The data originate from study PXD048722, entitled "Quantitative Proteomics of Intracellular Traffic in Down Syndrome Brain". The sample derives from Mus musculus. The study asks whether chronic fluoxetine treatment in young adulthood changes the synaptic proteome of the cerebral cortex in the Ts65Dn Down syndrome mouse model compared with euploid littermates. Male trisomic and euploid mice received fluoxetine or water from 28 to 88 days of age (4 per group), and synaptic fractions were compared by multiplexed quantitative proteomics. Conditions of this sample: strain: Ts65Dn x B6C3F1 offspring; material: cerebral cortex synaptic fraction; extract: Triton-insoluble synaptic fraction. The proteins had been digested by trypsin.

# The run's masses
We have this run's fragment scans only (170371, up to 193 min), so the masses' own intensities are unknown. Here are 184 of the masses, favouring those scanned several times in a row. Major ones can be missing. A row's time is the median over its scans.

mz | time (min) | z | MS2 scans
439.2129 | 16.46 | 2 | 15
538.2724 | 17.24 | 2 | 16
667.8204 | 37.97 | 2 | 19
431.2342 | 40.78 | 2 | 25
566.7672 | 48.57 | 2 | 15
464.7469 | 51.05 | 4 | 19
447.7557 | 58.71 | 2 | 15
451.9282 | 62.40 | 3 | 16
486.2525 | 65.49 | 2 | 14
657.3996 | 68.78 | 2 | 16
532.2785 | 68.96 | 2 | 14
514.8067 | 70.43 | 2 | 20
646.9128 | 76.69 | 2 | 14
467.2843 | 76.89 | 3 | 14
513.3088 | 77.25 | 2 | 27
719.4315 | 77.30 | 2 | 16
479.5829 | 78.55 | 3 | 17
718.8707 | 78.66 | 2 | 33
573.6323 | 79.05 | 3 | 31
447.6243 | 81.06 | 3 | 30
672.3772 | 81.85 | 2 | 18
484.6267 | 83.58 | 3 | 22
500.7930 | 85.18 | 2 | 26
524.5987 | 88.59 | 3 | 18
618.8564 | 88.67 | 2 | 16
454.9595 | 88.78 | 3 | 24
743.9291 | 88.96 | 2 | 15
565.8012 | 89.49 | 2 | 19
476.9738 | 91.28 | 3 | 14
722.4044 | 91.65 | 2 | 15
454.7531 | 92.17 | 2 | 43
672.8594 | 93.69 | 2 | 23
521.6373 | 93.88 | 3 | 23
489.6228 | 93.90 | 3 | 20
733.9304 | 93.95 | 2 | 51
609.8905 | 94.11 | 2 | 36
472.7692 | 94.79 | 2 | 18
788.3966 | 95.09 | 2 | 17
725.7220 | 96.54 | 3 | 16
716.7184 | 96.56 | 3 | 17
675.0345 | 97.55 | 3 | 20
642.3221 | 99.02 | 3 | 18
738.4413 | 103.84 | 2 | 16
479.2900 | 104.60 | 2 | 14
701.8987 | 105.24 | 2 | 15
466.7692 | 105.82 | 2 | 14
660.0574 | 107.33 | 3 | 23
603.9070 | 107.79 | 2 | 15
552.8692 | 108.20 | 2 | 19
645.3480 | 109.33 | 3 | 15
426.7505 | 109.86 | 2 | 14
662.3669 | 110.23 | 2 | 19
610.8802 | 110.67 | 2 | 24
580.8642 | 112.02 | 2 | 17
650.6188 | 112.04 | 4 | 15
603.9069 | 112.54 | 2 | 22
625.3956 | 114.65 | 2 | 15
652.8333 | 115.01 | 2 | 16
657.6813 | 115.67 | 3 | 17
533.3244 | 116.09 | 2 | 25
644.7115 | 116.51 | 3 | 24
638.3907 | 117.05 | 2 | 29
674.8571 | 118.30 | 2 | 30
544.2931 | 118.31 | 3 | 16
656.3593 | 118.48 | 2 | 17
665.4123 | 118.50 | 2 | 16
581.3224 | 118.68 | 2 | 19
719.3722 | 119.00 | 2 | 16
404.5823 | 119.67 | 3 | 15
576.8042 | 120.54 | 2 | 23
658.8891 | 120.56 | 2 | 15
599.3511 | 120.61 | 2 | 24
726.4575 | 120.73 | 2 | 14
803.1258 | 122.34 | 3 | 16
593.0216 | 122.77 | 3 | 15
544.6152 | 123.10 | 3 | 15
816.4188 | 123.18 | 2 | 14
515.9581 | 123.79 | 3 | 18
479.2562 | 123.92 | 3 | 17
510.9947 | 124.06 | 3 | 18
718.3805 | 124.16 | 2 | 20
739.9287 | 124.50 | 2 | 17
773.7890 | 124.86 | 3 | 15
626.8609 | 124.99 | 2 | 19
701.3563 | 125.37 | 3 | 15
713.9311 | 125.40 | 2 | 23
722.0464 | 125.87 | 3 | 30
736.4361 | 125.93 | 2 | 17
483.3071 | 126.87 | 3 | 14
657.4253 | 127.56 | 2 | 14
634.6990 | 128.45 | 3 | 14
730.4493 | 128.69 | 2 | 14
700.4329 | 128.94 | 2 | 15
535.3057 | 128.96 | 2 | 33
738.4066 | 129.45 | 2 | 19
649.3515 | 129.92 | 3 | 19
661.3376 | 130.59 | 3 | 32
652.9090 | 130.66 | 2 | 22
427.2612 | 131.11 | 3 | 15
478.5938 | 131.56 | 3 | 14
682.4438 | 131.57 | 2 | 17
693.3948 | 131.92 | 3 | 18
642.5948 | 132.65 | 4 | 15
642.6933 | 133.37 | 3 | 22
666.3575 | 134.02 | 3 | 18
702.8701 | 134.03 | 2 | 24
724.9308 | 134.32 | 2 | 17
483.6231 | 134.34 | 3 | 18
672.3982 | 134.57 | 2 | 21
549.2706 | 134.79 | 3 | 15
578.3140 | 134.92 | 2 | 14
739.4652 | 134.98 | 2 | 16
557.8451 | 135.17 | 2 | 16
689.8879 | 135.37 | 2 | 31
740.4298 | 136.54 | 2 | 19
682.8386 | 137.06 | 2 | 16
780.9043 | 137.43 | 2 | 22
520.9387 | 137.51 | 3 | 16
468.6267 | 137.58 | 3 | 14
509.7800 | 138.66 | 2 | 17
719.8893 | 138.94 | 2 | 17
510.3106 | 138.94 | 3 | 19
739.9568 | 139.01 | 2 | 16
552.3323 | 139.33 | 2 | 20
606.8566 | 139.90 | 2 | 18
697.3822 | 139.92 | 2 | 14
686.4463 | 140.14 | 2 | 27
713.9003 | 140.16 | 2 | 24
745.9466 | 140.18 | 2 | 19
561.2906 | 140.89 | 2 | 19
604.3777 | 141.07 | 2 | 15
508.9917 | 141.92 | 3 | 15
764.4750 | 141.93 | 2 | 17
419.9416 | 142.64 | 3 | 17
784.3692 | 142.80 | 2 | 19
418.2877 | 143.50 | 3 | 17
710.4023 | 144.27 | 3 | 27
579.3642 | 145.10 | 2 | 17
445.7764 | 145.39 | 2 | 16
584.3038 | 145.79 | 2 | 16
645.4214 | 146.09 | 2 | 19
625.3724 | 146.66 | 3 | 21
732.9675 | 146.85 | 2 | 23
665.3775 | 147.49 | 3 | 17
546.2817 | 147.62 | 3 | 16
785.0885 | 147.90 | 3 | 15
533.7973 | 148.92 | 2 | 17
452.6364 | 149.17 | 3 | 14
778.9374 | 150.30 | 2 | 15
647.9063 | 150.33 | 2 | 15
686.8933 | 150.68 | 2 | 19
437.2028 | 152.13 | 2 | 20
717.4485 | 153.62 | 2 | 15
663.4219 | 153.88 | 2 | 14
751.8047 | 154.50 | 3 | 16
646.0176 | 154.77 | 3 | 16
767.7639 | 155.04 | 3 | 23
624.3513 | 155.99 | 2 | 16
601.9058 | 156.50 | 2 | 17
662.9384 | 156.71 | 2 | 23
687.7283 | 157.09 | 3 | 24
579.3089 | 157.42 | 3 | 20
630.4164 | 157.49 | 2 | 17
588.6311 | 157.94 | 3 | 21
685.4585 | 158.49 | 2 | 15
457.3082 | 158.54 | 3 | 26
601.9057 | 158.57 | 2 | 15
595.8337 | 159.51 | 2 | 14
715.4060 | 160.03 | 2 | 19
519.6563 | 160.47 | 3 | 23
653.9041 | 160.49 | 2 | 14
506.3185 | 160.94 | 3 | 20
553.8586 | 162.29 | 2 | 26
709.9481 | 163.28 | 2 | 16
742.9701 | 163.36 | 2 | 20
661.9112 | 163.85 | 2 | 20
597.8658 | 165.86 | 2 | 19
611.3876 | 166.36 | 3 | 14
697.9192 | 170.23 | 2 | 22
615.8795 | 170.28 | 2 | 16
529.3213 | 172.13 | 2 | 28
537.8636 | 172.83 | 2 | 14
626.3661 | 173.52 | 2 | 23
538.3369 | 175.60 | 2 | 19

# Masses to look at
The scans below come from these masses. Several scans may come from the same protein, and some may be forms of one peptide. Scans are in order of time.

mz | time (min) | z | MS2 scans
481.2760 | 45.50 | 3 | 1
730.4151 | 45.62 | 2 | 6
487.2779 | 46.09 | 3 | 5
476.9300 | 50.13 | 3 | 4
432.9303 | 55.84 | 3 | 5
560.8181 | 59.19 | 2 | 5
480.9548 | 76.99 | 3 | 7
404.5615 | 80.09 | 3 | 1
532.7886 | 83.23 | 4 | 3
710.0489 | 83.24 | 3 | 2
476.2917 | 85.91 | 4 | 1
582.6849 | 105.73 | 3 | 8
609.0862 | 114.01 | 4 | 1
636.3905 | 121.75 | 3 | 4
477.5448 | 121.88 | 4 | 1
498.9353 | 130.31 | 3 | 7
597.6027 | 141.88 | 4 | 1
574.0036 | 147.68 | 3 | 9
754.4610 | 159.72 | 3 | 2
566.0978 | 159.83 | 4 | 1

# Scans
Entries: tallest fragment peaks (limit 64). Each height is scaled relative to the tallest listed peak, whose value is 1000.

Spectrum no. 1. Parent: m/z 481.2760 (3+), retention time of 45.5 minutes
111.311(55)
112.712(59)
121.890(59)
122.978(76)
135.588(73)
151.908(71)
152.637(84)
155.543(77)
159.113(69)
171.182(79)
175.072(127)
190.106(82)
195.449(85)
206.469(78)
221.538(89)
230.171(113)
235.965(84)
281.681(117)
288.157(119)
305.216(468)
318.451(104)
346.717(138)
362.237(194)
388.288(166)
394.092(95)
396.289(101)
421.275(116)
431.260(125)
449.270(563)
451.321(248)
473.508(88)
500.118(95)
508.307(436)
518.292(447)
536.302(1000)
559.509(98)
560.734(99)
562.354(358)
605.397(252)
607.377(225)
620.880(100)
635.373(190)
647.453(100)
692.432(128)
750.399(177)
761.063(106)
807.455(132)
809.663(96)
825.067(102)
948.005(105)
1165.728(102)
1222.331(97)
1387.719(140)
Best hit: [TMTpro]-GSSVDSAT[Dehydrated]K[TMTpro] (confidence 80%) / [TMTpro]-GSSVDS[Dehydrated]ATK[TMTpro] (confidence 5%)
Localization is not certain.
Source protein: Ankyrin-2 (Ank2, Q8C8R3)
Marked peaks under the best match:
451.321,y1 +K[TMTpro]
605.397,y3 +AT[Dehydrated]
692.432,y4 +S
346.717,y4++
807.455,y5 +D
362.237,b1 +[TMTpro]-G
449.270,b2 +S
536.302,b3 +S
635.373,b4 +V
750.399,b5 +D
431.260,b2-H2O
518.292,b3-H2O
421.275,a2
508.307,a3
607.377,a4
175.072,SS internal
305.216,whole tag

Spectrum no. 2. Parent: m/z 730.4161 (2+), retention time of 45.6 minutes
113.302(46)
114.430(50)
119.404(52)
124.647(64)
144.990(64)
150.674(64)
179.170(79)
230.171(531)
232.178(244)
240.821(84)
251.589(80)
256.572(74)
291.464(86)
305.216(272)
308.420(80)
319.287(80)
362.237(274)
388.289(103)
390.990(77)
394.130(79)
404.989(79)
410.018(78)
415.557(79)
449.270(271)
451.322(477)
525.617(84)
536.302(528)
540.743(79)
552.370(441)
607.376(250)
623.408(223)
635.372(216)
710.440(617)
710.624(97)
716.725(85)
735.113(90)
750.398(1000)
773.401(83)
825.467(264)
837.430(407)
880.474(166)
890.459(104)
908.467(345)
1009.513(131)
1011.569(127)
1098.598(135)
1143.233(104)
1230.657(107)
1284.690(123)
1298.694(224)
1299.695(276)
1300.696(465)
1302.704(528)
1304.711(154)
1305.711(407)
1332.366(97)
Best hit: [TMTpro]-GSSVDSATK[TMTpro] (confidence 99%)
Source protein: Ankyrin-2 (Ank2, Q8C8R3)
Marked peaks:
451.322,y1 +K[TMTpro]
552.370,y2 +T
623.408,y3 +A
710.440,y4 +S
825.467,y5 +D
1011.569,y7 +SV
1098.598,y8 +S
362.237,b1 +[TMTpro]-G
449.270,b2 +S
536.302,b3 +S
635.372,b4 +V
750.398,b5 +D
837.430,b6 +S
908.467,b7 +A
1009.513,b8 +T
890.459,b7-H2O
607.376,a4
880.474,a7
305.216,whole tag

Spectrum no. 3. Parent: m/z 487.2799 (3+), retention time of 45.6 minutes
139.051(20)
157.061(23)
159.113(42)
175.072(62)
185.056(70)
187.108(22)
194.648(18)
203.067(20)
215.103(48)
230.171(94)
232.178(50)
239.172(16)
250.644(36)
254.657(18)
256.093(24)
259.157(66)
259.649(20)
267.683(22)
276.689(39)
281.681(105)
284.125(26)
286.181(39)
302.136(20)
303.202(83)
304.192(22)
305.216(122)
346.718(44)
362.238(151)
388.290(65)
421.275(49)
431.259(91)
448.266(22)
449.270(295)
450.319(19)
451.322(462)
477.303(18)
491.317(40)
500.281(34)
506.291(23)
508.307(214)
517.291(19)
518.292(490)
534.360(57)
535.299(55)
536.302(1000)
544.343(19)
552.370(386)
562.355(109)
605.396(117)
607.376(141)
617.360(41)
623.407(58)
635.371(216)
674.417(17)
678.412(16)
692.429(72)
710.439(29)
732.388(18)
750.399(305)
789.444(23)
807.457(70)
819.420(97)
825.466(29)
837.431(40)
Same neutral mass as scan 2, at another charge and at about the same time. The peaks in common include that scan's b4, b5, b6, y1, y2, y3, y4 and y5.
Best hit: [TMTpro]-GSSVDSATK[TMTpro] (confidence 99%)
Source protein: Ankyrin-2 (Ank2, Q8C8R3)
Marked peaks:
451.322,y1 +K[TMTpro]
552.370,y2 +T
276.689,y2++
623.407,y3 +A
710.439,y4 +S
825.466,y5 +D
506.291,y7++ +SV
362.238,b1 +[TMTpro]-G
449.270,b2 +S
536.302,b3 +S
635.371,b4 +V
750.399,b5 +D
837.431,b6 +S
534.360,y2-H2O
267.683,y2-H2O++
605.396,y3-H2O
303.202,y3-H2O++
692.429,y4-H2O
346.718,y4-H2O++
807.457,y5-H2O
431.259,b2-H2O
518.292,b3-H2O
617.360,b4-H2O
732.388,b5-H2O
819.420,b6-H2O
421.275,a2
508.307,a3
607.376,a4
157.061,SS-H2O internal
159.113,SV-CO internal
175.072,SS internal
185.056,DS-H2O internal
187.108,SV internal
203.067,DS internal
215.103,VD internal
284.125,SVD-H2O internal
302.136,SVD internal
305.216,whole tag

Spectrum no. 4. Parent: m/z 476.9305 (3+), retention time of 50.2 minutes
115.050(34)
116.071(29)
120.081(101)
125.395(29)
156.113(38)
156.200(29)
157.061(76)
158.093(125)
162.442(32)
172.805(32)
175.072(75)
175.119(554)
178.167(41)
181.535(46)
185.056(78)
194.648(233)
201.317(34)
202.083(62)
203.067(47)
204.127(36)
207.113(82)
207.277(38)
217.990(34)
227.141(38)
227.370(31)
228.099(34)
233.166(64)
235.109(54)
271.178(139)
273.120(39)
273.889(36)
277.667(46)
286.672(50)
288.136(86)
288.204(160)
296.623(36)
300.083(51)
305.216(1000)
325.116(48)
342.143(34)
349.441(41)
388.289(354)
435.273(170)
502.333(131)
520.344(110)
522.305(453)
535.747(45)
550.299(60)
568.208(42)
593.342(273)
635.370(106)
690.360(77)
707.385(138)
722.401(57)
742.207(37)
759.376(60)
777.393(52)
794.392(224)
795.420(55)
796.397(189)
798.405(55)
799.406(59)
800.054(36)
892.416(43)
Best hit: [TMTpro]-KSDSNASFLR (confidence 75%) / K[TMTpro]SDSNASFLR (confidence 20%)
Localization is not certain.
Source protein: Ankyrin-2 (Ank2, Q8C8R3)
Marked peaks under the best match:
175.119,y1 +R
288.204,y2 +L
435.273,y3 +F
522.305,y4 +S
593.342,y5 +A
707.385,y6 +N
520.344,b2 +[TMTpro]-KS
635.370,b3 +D
722.401,b4 +S
158.093,y1-NH3
271.178,y2-NH3
690.360,y6-NH3
777.393,y7-NH3
892.416,y8-NH3
502.333,b2-H2O
175.072,SD-CO internal
185.056,SD-H2O internal
202.083,SN internal
203.067,SD internal
207.113,SF-CO internal
235.109,SF internal
273.120,SNA internal
120.081,F immonium
305.216,whole tag

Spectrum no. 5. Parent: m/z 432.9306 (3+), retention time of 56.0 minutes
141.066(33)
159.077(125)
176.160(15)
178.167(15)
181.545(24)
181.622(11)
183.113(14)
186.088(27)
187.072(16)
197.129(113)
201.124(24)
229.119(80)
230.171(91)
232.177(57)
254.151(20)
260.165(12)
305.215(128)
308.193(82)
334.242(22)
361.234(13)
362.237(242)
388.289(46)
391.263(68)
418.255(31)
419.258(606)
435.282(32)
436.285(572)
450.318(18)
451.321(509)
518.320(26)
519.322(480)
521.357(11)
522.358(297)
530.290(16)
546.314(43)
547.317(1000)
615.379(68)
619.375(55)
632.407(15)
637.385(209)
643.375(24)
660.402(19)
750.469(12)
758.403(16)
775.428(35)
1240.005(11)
Best hit: [TMTpro]-GGQIDAK[TMTpro] (confidence 99%)
Source protein: Ankyrin-2 (Ank2, Q8C8R3)
Marked peaks:
451.321,y1 +K[TMTpro]
522.358,y2 +A
637.385,y3 +D
750.469,y4 +I
362.237,b1 +[TMTpro]-G
419.258,b2 +G
547.317,b3 +Q
660.402,b4 +I
775.428,b5 +D
619.375,y3-H2O
530.290,b3-NH3
643.375,b4-NH3
758.403,b5-NH3
334.242,a1
391.263,a2
519.322,a3
632.407,a4
159.077,DA-CO internal
186.088,GQ internal
187.072,DA internal
201.124,ID-CO internal
229.119,ID internal
305.215,whole tag

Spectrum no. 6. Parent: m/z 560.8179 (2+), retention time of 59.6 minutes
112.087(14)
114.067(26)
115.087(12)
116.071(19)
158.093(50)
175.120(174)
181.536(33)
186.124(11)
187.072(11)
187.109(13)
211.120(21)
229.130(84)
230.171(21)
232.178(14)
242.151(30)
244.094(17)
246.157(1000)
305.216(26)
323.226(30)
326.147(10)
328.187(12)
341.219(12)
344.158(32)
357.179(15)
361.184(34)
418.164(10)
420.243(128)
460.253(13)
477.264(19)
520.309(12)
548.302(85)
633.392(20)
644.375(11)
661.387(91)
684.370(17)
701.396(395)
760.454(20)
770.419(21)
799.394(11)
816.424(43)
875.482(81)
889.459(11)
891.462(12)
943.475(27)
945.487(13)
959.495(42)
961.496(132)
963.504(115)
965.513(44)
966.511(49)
Best hit: [TMTpro]-N[Deamidated]GALVDAR (confidence 99%)
Source protein: Ankyrin-2 (Ank2, Q8C8R3)
Marked peaks:
175.120,y1 +R
246.157,y2 +A
361.184,y3 +D
460.253,y4 +V
644.375,y6 +AL
701.396,y7 +G
420.243,b1 +[TMTpro]-N[Deamidated]
477.264,b2 +G
548.302,b3 +A
661.387,b4 +L
760.454,b5 +V
875.482,b6 +D
158.093,y1-NH3
229.130,y2-NH3
344.158,y3-NH3
684.370,y7-NH3
520.309,a3
633.392,a4
187.072,DA internal
242.151,GAL internal
328.187,LVD internal
341.219,GALV internal
112.087,R-NH3 immonium
305.216,whole tag

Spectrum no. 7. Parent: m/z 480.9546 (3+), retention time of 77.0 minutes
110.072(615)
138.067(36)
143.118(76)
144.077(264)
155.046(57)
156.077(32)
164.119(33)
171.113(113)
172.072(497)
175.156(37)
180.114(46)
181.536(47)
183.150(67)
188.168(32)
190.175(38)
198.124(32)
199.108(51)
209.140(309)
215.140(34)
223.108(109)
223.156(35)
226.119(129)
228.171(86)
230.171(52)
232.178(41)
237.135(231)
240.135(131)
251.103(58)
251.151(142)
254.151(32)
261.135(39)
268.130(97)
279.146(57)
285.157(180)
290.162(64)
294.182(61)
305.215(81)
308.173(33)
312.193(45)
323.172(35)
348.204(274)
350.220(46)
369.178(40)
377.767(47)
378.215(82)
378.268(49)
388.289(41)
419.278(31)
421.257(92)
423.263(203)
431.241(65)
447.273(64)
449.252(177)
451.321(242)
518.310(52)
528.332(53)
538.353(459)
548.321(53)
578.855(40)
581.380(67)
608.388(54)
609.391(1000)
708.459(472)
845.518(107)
Best hit: NGITPLHVASK[TMTpro] (confidence 99%)
Source protein: Ankyrin-2 (Ank2, Q8C8R3)
Marked peaks:
451.321,y1 +K[TMTpro]
538.353,y2 +S
609.391,y3 +A
708.459,y4 +V
845.518,y5 +H
423.263,y5++
528.332,y7++ +PL
578.855,y8++ +T
172.072,b2 +NG
285.157,b3 +I
155.046,b2-NH3
268.130,b3-NH3
369.178,b4-NH3
144.077,a2
143.118,GI-CO internal
171.113,GI internal
199.108,TP internal
209.140,HV-CO internal
215.140,IT internal
223.156,LH-CO internal
237.135,HV internal
251.151,LH internal
294.182,ITP-H2O internal
308.173,HVA internal
312.193,ITP internal
348.204,PLH internal
350.220,LHV internal
421.257,LHVA internal
447.273,PLHV internal
449.252,TPLH internal
518.310,PLHVA internal
110.072,H immonium
305.215,whole tag

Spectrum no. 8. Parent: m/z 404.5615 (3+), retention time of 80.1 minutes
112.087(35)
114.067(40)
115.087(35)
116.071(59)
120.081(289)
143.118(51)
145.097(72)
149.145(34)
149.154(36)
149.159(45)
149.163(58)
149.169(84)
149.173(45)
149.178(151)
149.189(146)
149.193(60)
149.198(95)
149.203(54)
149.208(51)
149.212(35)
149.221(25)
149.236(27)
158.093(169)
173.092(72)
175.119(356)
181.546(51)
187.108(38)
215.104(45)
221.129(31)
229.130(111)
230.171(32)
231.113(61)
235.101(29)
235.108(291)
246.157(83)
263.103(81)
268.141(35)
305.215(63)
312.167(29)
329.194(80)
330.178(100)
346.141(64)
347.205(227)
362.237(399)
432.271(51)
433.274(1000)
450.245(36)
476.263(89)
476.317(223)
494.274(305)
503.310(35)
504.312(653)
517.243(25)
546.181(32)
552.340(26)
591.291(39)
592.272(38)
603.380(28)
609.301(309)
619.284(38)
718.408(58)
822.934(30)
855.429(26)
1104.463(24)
Best hit: [TMTpro]-GAAVDFTAR (confidence 99%)
Source protein: Ankyrin-2 (Ank2, Q8C8R3)
Marked peaks:
175.119,y1 +R
246.157,y2 +A
347.205,y3 +T
494.274,y4 +F
609.301,y5 +D
362.237,b1 +[TMTpro]-G
433.274,b2 +A
504.312,b3 +A
603.380,b4 +V
718.408,b5 +D
158.093,y1-NH3
229.130,y2-NH3
329.194,y3-H2O
330.178,y3-NH3
476.263,y4-H2O
591.291,y5-H2O
592.272,y5-NH3
476.317,a3
145.097,TA-CO internal
173.092,TA internal
187.108,VD-CO internal
215.104,VD internal
235.108,DF-CO internal
263.103,DF internal
112.087,R-NH3 immonium
120.081,F immonium
305.215,whole tag

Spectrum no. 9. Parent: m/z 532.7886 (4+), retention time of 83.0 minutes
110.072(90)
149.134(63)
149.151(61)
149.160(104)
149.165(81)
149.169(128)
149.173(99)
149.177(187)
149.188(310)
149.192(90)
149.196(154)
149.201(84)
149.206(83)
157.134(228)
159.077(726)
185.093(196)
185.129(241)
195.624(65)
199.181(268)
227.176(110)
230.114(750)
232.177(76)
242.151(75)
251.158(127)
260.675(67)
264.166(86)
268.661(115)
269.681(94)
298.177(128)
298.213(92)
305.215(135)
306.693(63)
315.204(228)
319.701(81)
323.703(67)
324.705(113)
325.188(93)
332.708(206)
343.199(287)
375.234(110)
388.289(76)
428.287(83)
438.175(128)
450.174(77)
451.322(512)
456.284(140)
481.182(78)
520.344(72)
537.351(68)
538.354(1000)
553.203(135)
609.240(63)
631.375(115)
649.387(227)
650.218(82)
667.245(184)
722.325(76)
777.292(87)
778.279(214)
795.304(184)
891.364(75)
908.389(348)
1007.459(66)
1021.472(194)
Best hit: SAALLLQNDHNADVQSK[TMTpro] (confidence 90%)
Source protein: Ankyrin-2 (Ank2, Q8C8R3)
Marked peaks:
451.322,y1 +K[TMTpro]
538.354,y2 +S
269.681,y2++
159.077,b2 +SA
230.114,b3 +A
343.199,b4 +L
456.284,b5 +L
520.344,y2-H2O
260.675,y2-H2O++
649.387,y3-NH3
324.705,y3-H2O++
325.188,b4-H2O
315.204,a4
428.287,a5
298.213,ALL internal
438.175,DHNA internal
481.182,NDHN internal
110.072,H immonium
305.215,whole tag

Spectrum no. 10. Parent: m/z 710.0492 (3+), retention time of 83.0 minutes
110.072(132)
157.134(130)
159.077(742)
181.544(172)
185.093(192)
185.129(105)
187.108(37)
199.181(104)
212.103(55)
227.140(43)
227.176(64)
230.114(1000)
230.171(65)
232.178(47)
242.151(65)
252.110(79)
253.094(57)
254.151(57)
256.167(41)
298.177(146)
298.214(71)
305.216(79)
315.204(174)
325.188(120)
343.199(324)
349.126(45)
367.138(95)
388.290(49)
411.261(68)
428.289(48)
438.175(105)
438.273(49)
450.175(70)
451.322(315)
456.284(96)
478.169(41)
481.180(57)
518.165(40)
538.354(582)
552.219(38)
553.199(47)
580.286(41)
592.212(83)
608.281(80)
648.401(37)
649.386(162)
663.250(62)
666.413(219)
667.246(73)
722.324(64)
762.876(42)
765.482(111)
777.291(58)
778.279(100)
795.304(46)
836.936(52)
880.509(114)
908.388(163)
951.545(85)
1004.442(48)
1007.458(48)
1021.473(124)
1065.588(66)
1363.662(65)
The same neutral mass as scan 9, at another charge and at about the same time. Recurring here: scan 9's b2, b3, b4, b5, y1 and y2.
Best hit: SAALLLQNDHNADVQSK[TMTpro] (confidence 99%)
Source protein: Ankyrin-2 (Ank2, Q8C8R3)
Marked peaks:
451.322,y1 +K[TMTpro]
538.354,y2 +S
666.413,y3 +Q
765.482,y4 +V
880.509,y5 +D
951.545,y6 +A
1065.588,y7 +N
836.936,y12++
159.077,b2 +SA
230.114,b3 +A
343.199,b4 +L
456.284,b5 +L
1363.662,b13
648.401,y3-H2O
649.386,y3-NH3
212.103,b3-H2O
325.188,b4-H2O
438.273,b5-H2O
315.204,a4
428.289,a5
157.134,AL-CO internal
185.129,AL internal
199.181,LL-CO internal
227.176,LL internal
242.151,LQ internal
252.110,HN internal
253.094,DH internal
256.167,AAL internal
298.214,ALL internal
367.138,NDH internal
438.175,DHNA internal
481.180,NDHN internal
110.072,H immonium
305.216,whole tag

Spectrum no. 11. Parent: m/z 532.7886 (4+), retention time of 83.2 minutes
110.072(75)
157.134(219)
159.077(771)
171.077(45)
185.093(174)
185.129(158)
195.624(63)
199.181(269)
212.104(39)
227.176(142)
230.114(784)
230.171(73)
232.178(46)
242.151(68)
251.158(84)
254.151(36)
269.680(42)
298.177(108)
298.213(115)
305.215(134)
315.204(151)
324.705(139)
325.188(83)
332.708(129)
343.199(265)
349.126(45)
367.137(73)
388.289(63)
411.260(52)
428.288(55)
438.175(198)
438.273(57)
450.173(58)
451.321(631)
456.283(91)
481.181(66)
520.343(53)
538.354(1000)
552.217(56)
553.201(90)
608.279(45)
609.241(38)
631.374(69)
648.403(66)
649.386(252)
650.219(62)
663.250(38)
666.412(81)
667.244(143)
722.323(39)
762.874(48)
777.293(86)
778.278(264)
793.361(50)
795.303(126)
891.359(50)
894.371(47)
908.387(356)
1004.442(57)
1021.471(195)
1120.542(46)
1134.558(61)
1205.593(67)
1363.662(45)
Same precursor as scan 9 and at about the same time. Shared peaks include that scan's b2, b3, b4, b5, y1, y2 and y2++.
Best hit: SAALLLQNDHNADVQSK[TMTpro] (confidence 99%)
Source protein: Ankyrin-2 (Ank2, Q8C8R3)
Marked peaks:
451.321,y1 +K[TMTpro]
538.354,y2 +S
269.680,y2++
666.412,y3 +Q
159.077,b2 +SA
230.114,b3 +A
343.199,b4 +L
456.283,b5 +L
1363.662,b13
520.343,y2-H2O
648.403,y3-H2O
649.386,y3-NH3
324.705,y3-H2O++
212.104,b3-H2O
325.188,b4-H2O
438.273,b5-H2O
315.204,a4
428.288,a5
157.134,AL-CO internal
185.129,AL internal
199.181,LL-CO internal
227.176,LL internal
242.151,LQ internal
298.213,ALL internal
367.137,NDH internal
438.175,DHNA internal
481.181,NDHN internal
110.072,H immonium
305.215,whole tag

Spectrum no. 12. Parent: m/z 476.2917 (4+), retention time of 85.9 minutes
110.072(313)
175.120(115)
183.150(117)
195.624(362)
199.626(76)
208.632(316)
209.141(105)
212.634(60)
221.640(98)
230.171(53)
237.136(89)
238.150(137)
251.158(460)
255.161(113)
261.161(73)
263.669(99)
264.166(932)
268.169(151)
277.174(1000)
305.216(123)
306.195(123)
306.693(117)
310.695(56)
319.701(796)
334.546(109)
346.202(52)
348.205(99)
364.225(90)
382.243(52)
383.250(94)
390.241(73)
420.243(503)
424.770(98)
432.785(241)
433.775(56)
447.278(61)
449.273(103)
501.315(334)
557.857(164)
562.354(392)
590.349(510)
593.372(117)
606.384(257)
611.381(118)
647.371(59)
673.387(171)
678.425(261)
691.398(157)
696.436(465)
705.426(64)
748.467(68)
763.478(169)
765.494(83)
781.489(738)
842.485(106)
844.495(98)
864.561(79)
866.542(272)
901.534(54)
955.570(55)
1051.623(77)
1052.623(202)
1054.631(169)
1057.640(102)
Best hit: [TMTpro]-N[Deamidated]GITPLHVASK[TMTpro]R (confidence 99%)
Source protein: Ankyrin-2 (Ank2, Q8C8R3)
Marked peaks:
175.120,y1 +R
765.494,y4 +ASK[TMTpro]
383.250,y4++
864.561,y5 +V
432.785,y5++
501.315,y6++ +H
334.546,y6+++
557.857,y7++ +L
606.384,y8++ +P
420.243,b1 +[TMTpro]-N[Deamidated]
590.349,b3 +GI
691.398,b4 +T
901.534,b6 +PL
748.467,y4-NH3
673.387,b4-H2O
449.273,a2
562.354,a3
348.205,PLH internal
110.072,H immonium
305.216,whole tag

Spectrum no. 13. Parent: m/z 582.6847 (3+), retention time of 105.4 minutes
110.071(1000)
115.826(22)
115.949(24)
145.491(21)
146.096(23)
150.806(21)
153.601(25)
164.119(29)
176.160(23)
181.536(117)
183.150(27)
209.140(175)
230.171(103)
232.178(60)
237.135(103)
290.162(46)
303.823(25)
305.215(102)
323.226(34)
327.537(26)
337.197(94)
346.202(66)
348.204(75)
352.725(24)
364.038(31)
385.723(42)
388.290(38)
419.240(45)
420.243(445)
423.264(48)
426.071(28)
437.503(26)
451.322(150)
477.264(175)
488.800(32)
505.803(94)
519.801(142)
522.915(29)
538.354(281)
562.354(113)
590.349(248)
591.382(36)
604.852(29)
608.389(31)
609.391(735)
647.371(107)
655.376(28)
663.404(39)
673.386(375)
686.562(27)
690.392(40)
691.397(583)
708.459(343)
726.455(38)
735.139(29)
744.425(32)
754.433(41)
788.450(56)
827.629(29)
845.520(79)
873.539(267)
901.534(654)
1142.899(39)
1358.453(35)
Relative to scan 12, the neutral mass is about 156.11 Da lighter. Recurring here: scan 12's b1, b3, b4 and b6. Shifted by that mass, divided by the ion's charge: scan 12's y4 to 609.391 (y3 here), y5 to 708.459 (y4 here), y6++ to 423.264 (y5++ here).
Best hit: [TMTpro]-N[Deamidated]GITPLHVASK[TMTpro] (confidence 99%)
Source protein: Ankyrin-2 (Ank2, Q8C8R3)
Marked peaks:
451.322,y1 +K[TMTpro]
538.354,y2 +S
609.391,y3 +A
708.459,y4 +V
845.520,y5 +H
423.264,y5++
420.243,b1 +[TMTpro]-N[Deamidated]
477.264,b2 +G
590.349,b3 +I
691.397,b4 +T
788.450,b5 +P
901.534,b6 +L
519.801,b7++ +H
604.852,b9++ +VA
591.382,y3-H2O
673.386,b4-H2O
562.354,a3
663.404,a4
873.539,a6
209.140,HV-CO internal
237.135,HV internal
348.204,PLH internal
110.071,H immonium
305.215,whole tag

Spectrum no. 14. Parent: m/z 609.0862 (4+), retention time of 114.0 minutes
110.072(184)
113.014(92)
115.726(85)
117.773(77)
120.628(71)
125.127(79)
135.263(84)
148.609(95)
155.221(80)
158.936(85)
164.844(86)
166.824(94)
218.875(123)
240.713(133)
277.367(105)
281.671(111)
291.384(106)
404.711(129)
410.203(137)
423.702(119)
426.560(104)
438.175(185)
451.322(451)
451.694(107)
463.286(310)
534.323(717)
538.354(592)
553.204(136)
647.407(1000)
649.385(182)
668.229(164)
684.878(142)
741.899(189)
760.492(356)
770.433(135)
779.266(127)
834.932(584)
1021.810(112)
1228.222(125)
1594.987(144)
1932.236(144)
Best hit: [TMTpro]-SAALLLQN[Deamidated]DHNADVQSK[TMTpro] (confidence 80%) / [TMTpro]-SAALLLQ[Deamidated]NDHNADVQSK[TMTpro] (confidence 10%) / [TMTpro]-SAALLLQNDHN[Deamidated]ADVQSK[TMTpro] (confidence 5%)
Localization is not certain.
Source protein: Ankyrin-2 (Ank2, Q8C8R3)
Marked peaks under the best match:
451.322,y1 +K[TMTpro]
538.354,y2 +S
463.286,b2 +[TMTpro]-SA
534.323,b3 +A
647.407,b4 +L
760.492,b5 +L
684.878,b10++
741.899,b11++ +N
834.932,b13++ +AD
649.385,y3-NH3
438.175,DHNA internal
110.072,H immonium

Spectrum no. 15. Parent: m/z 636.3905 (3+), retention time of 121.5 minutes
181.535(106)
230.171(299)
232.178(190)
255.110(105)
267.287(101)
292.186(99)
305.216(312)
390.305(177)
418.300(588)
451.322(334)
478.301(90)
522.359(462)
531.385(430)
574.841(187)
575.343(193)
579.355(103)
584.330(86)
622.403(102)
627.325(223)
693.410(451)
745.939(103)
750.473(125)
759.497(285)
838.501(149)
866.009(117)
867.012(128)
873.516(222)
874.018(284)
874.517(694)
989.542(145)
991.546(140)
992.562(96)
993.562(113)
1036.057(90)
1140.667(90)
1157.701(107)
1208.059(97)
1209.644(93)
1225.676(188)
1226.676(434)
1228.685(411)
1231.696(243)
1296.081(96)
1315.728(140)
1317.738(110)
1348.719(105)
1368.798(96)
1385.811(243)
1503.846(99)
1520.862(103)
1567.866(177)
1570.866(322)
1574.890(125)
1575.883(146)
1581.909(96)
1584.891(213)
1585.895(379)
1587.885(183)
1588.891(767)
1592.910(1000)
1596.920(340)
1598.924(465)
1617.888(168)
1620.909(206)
Compared with scan 5, the neutral mass is about 610.38 Da heavier. Shared peaks include scan 5's y1, y2 and y4. Moved by the same mass: scan 5's b3 to 1157.701 (b8 here), b5 to 1385.811 (b10 here).
Best hit: [TMTpro]-LLLDRGGQIDAK[TMTpro] (confidence 99%)
Source protein: Ankyrin-2 (Ank2, Q8C8R3)
Marked peaks:
451.322,y1 +K[TMTpro]
522.359,y2 +A
750.473,y4 +ID
574.841,y8++
418.300,b1 +[TMTpro]-L
531.385,b2 +L
759.497,b4 +LD
1157.701,b8
579.355,b8++
1385.811,b10 +ID
693.410,b10++
478.301,b6-NH3++
1140.667,b8-NH3
1368.798,b10-NH3
390.305,a1
305.216,whole tag
575.343,y8++ iso1

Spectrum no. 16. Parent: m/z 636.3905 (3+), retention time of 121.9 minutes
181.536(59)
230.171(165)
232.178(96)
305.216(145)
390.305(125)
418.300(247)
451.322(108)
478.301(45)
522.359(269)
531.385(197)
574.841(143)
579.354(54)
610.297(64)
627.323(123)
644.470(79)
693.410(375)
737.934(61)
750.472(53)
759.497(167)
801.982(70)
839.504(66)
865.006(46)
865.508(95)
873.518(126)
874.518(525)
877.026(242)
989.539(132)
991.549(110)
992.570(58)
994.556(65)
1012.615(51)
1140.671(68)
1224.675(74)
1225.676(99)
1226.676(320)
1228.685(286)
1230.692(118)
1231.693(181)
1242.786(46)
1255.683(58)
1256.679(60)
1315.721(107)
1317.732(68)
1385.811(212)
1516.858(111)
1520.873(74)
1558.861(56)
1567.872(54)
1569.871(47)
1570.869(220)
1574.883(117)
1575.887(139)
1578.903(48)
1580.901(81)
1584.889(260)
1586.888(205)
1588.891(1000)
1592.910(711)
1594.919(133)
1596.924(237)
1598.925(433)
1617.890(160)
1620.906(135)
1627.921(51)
Same precursor as scan 15 and at about the same time. Shared peaks include scan 15's b4, b8++, b10, b10++, y1, y2, y4 and y8++.
Best hit: [TMTpro]-LLLDRGGQIDAK[TMTpro] (confidence 99%)
Source protein: Ankyrin-2 (Ank2, Q8C8R3)
Marked peaks:
451.322,y1 +K[TMTpro]
522.359,y2 +A
750.472,y4 +ID
992.570,y7 +GGQ
574.841,y8++ +R
418.300,b1 +[TMTpro]-L
531.385,b2 +L
644.470,b3 +L
759.497,b4 +D
579.354,b8++
1385.811,b10 +ID
693.410,b10++
478.301,b6-NH3++
1012.615,b7-NH3
1140.671,b8-NH3
390.305,a1
305.216,whole tag

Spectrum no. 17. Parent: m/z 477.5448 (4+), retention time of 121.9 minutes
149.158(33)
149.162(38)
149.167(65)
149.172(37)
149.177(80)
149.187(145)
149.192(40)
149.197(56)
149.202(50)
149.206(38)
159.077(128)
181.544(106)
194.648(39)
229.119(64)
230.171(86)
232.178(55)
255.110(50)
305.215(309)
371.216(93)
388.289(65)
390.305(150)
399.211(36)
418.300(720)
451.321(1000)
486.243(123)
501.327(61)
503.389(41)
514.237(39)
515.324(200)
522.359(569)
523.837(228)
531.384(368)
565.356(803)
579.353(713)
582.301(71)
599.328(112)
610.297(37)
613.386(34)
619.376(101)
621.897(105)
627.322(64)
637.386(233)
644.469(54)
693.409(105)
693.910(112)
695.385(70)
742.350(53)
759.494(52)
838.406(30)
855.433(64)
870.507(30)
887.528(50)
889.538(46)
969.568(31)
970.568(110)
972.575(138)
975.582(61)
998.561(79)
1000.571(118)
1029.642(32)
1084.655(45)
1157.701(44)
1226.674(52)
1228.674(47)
Same neutral mass as scan 15, in a different charge state and at about the same time. Shared peaks include scan 15's b1, b2, b4, b8, b8++, b10++, y1 and y2.
Best hit: [TMTpro]-LLLDRGGQIDAK[TMTpro] (confidence 99%)
Source protein: Ankyrin-2 (Ank2, Q8C8R3)
Marked peaks:
451.321,y1 +K[TMTpro]
522.359,y2 +A
637.386,y3 +D
418.300,b1 +[TMTpro]-L
531.384,b2 +L
644.469,b3 +L
759.494,b4 +D
1029.642,b7 +RGG
515.324,b7++
1157.701,b8 +Q
579.353,b8++
693.409,b10++ +ID
619.376,y3-H2O
390.305,a1
503.389,a2
229.119,LD internal
399.211,RGGQ internal
305.215,whole tag
693.910,b10++ iso1

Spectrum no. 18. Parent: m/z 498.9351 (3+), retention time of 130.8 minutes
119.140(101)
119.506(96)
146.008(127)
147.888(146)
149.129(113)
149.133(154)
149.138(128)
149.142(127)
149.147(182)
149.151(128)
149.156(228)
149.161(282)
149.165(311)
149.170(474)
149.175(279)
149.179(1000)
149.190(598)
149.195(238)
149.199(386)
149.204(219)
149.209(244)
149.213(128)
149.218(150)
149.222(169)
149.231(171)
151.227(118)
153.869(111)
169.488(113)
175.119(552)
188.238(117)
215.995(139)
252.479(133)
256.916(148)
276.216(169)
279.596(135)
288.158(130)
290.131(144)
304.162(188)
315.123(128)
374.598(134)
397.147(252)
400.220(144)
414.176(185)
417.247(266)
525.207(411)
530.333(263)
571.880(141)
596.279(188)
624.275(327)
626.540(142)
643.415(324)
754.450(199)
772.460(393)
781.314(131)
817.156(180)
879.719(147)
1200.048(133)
Best hit: SGHDQVVELLLER (confidence 99%)
Source protein: Ankyrin-2 (Ank2, Q8C8R3)
Marked peaks:
175.119,y1 +R
304.162,y2 +E
417.247,y3 +L
530.333,y4 +L
643.415,y5 +L
772.460,y6 +E
397.147,b4
525.207,b5 +Q
624.275,b6 +V
400.220,y3-NH3
754.450,y6-H2O
596.279,a6

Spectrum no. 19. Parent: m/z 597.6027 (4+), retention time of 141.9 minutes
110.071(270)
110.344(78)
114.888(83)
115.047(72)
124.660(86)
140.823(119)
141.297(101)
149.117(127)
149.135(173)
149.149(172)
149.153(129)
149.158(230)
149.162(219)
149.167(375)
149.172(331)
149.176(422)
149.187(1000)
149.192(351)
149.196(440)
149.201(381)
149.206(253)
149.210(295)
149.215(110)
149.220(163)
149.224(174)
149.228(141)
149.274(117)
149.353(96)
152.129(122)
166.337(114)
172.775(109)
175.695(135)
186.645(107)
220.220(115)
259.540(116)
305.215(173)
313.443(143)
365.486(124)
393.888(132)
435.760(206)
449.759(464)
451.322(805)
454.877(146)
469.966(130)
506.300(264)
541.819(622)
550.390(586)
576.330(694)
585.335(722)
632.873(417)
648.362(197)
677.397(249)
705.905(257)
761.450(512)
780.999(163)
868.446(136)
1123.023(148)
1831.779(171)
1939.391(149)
Best hit: [TMTpro]-GNTALHIASLAGQAEVVK[TMTpro] (confidence 99%)
Source protein: Ankyrin-2 (Ank2, Q8C8R3) (or a close relative)
Marked peaks:
451.322,y1 +K[TMTpro]
550.390,y2 +V
648.362,b4
761.450,b5 +L
449.759,b6++ +H
506.300,b7++ +I
541.819,b8++ +A
585.335,b9++ +S
677.397,b11++ +LA
705.905,b12++ +G
576.330,b9-H2O++
632.873,b10-H2O++
110.071,H immonium
305.215,whole tag

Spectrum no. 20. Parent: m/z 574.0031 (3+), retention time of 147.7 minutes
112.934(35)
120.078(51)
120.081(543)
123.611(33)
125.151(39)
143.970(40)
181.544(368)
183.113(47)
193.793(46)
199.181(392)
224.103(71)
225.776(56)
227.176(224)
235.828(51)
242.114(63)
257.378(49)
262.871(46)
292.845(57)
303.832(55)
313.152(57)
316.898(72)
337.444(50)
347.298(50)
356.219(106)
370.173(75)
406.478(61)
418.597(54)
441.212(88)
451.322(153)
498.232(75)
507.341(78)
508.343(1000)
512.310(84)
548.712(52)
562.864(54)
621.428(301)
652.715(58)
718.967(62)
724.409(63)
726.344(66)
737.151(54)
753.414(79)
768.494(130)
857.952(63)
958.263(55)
Best hit: LIEVGPSGAQFLGK[TMTpro] (confidence 99%)
Source protein: a variant or close relative of Ankyrin-2 (Ank2, Q8C8R3)
Marked peaks:
451.322,y1 +K[TMTpro]
508.343,y2 +G
621.428,y3 +L
768.494,y4 +F
227.176,b2 +LI
356.219,b3 +E
512.310,b5 +VG
753.414,b8 +PSG
199.181,a2
224.103,GPS-H2O internal
242.114,GPS internal
313.152,PSGA internal
441.212,PSGAQ internal
120.081,F immonium

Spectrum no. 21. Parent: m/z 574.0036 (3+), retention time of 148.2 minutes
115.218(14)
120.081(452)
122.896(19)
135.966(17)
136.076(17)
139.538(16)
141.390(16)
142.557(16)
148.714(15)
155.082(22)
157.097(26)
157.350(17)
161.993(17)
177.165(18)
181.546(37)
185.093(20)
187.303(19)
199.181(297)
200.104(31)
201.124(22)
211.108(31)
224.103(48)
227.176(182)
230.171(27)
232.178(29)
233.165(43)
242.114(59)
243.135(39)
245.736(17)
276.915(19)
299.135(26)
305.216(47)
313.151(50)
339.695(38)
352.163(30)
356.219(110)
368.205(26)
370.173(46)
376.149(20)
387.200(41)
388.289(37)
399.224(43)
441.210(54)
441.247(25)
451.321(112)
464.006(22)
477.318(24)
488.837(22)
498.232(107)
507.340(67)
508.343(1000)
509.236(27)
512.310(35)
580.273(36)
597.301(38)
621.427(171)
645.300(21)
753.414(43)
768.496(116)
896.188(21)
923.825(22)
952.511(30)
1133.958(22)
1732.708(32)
The same precursor as scan 20 and at about the same time. Recurring here: scan 20's b2, b3, b5, b8, y1, y2, y3 and y4.
Best hit: LIEVGPSGAQFLGK[TMTpro] (confidence 99%)
Source protein: a variant or close relative of Ankyrin-2 (Ank2, Q8C8R3)
Marked peaks:
451.321,y1 +K[TMTpro]
508.343,y2 +G
621.427,y3 +L
768.496,y4 +F
227.176,b2 +LI
356.219,b3 +E
512.310,b5 +VG
753.414,b8 +PSG
952.511,b10 +AQ
199.181,a2
155.082,GP internal
157.097,VG internal
185.093,PS internal
200.104,AQ internal
224.103,GPS-H2O internal
242.114,GPS internal
243.135,IE internal
299.135,GPSG internal
313.151,PSGA internal
399.224,IEVG internal
441.210,PSGAQ internal
120.081,F immonium
305.216,whole tag

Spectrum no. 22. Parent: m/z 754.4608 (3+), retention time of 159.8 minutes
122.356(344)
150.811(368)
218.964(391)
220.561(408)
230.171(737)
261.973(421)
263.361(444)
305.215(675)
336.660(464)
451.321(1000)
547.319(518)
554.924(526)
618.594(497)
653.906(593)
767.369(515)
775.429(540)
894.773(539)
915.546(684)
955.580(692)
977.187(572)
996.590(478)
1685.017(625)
Best hit: [TMTpro]-AGNLDK[TMTpro]VVEYLK[TMTpro] (confidence 90%)
Source protein: Ankyrin-2 (Ank2, Q8C8R3)
Marked peaks:
451.321,y1 +K[TMTpro]
955.580,y5
547.319,b3 +[TMTpro]-AGN
775.429,b5 +LD
653.906,b7++ +K[TMTpro]V
305.215,whole tag

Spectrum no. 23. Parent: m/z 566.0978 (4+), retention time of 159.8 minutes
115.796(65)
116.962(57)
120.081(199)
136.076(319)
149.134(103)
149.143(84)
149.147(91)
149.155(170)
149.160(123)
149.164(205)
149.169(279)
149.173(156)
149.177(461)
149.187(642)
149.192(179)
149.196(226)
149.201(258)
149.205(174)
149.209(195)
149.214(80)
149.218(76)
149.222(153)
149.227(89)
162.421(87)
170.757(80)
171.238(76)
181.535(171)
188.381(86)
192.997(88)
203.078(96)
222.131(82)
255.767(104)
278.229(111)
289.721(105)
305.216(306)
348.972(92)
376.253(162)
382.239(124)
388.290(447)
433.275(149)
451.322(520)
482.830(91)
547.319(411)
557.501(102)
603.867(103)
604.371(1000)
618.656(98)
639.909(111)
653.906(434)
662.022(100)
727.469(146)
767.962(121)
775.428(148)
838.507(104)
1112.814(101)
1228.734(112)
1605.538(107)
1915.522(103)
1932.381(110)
The same neutral mass as scan 22, at another charge and at about the same time. The peaks in common include scan 22's b3, b5, b7++ and y1.
Best hit: [TMTpro]-AGNLDK[TMTpro]VVEYLK[TMTpro] (confidence 99%)
Source protein: Ankyrin-2 (Ank2, Q8C8R3)
Marked peaks:
451.322,y1 +K[TMTpro]
727.469,y3 +YL
376.253,b1 +[TMTpro]-A
433.275,b2 +G
547.319,b3 +N
775.428,b5 +LD
604.371,b6++ +K[TMTpro]
653.906,b7++ +V
767.962,b9++ +VE
838.507,y4-H2O
136.076,Y immonium
305.216,whole tag

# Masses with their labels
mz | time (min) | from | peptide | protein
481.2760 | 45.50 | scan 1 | [TMTpro]-GSSVDSAT[Dehydrated]K[TMTpro] (site uncertain) | Ank2
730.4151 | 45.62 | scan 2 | [TMTpro]-GSSVDSATK[TMTpro] | Ank2
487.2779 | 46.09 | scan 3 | [TMTpro]-GSSVDSATK[TMTpro] | Ank2
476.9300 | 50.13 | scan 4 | [TMTpro]-KSDSNASFLR (site uncertain) | Ank2
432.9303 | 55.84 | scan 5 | [TMTpro]-GGQIDAK[TMTpro] | Ank2
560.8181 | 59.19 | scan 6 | [TMTpro]-N[Deamidated]GALVDAR | Ank2
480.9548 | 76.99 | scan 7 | NGITPLHVASK[TMTpro] | Ank2
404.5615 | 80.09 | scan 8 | [TMTpro]-GAAVDFTAR | Ank2
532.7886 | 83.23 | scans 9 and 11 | SAALLLQNDHNADVQSK[TMTpro] | Ank2
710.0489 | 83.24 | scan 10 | SAALLLQNDHNADVQSK[TMTpro] | Ank2
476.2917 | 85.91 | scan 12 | [TMTpro]-N[Deamidated]GITPLHVASK[TMTpro]R | Ank2
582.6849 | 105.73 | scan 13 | [TMTpro]-N[Deamidated]GITPLHVASK[TMTpro] | Ank2
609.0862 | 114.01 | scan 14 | [TMTpro]-SAALLLQN[Deamidated]DHNADVQSK[TMTpro] (site uncertain) | Ank2
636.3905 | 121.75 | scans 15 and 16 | [TMTpro]-LLLDRGGQIDAK[TMTpro] | Ank2
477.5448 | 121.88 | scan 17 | [TMTpro]-LLLDRGGQIDAK[TMTpro] | Ank2
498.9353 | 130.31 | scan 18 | SGHDQVVELLLER | Ank2
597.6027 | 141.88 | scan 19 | [TMTpro]-GNTALHIASLAGQAEVVK[TMTpro] | Ank2 (or a close relative)
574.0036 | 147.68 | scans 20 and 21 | LIEVGPSGAQFLGK[TMTpro] | a variant or close relative of Ank2
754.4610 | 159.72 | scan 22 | [TMTpro]-AGNLDK[TMTpro]VVEYLK[TMTpro] | Ank2
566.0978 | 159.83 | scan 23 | [TMTpro]-AGNLDK[TMTpro]VVEYLK[TMTpro] | Ank2

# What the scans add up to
- Scans 1, 2, 3, 4, 5, 6, 7, 8, 9, 10, 11, 12, 13, 14, 15, 16, 17, 18, 19, 20, 21, 22 and 23: 13 peptides of Ankyrin-2 (Ank2, Q8C8R3) or of its close relatives.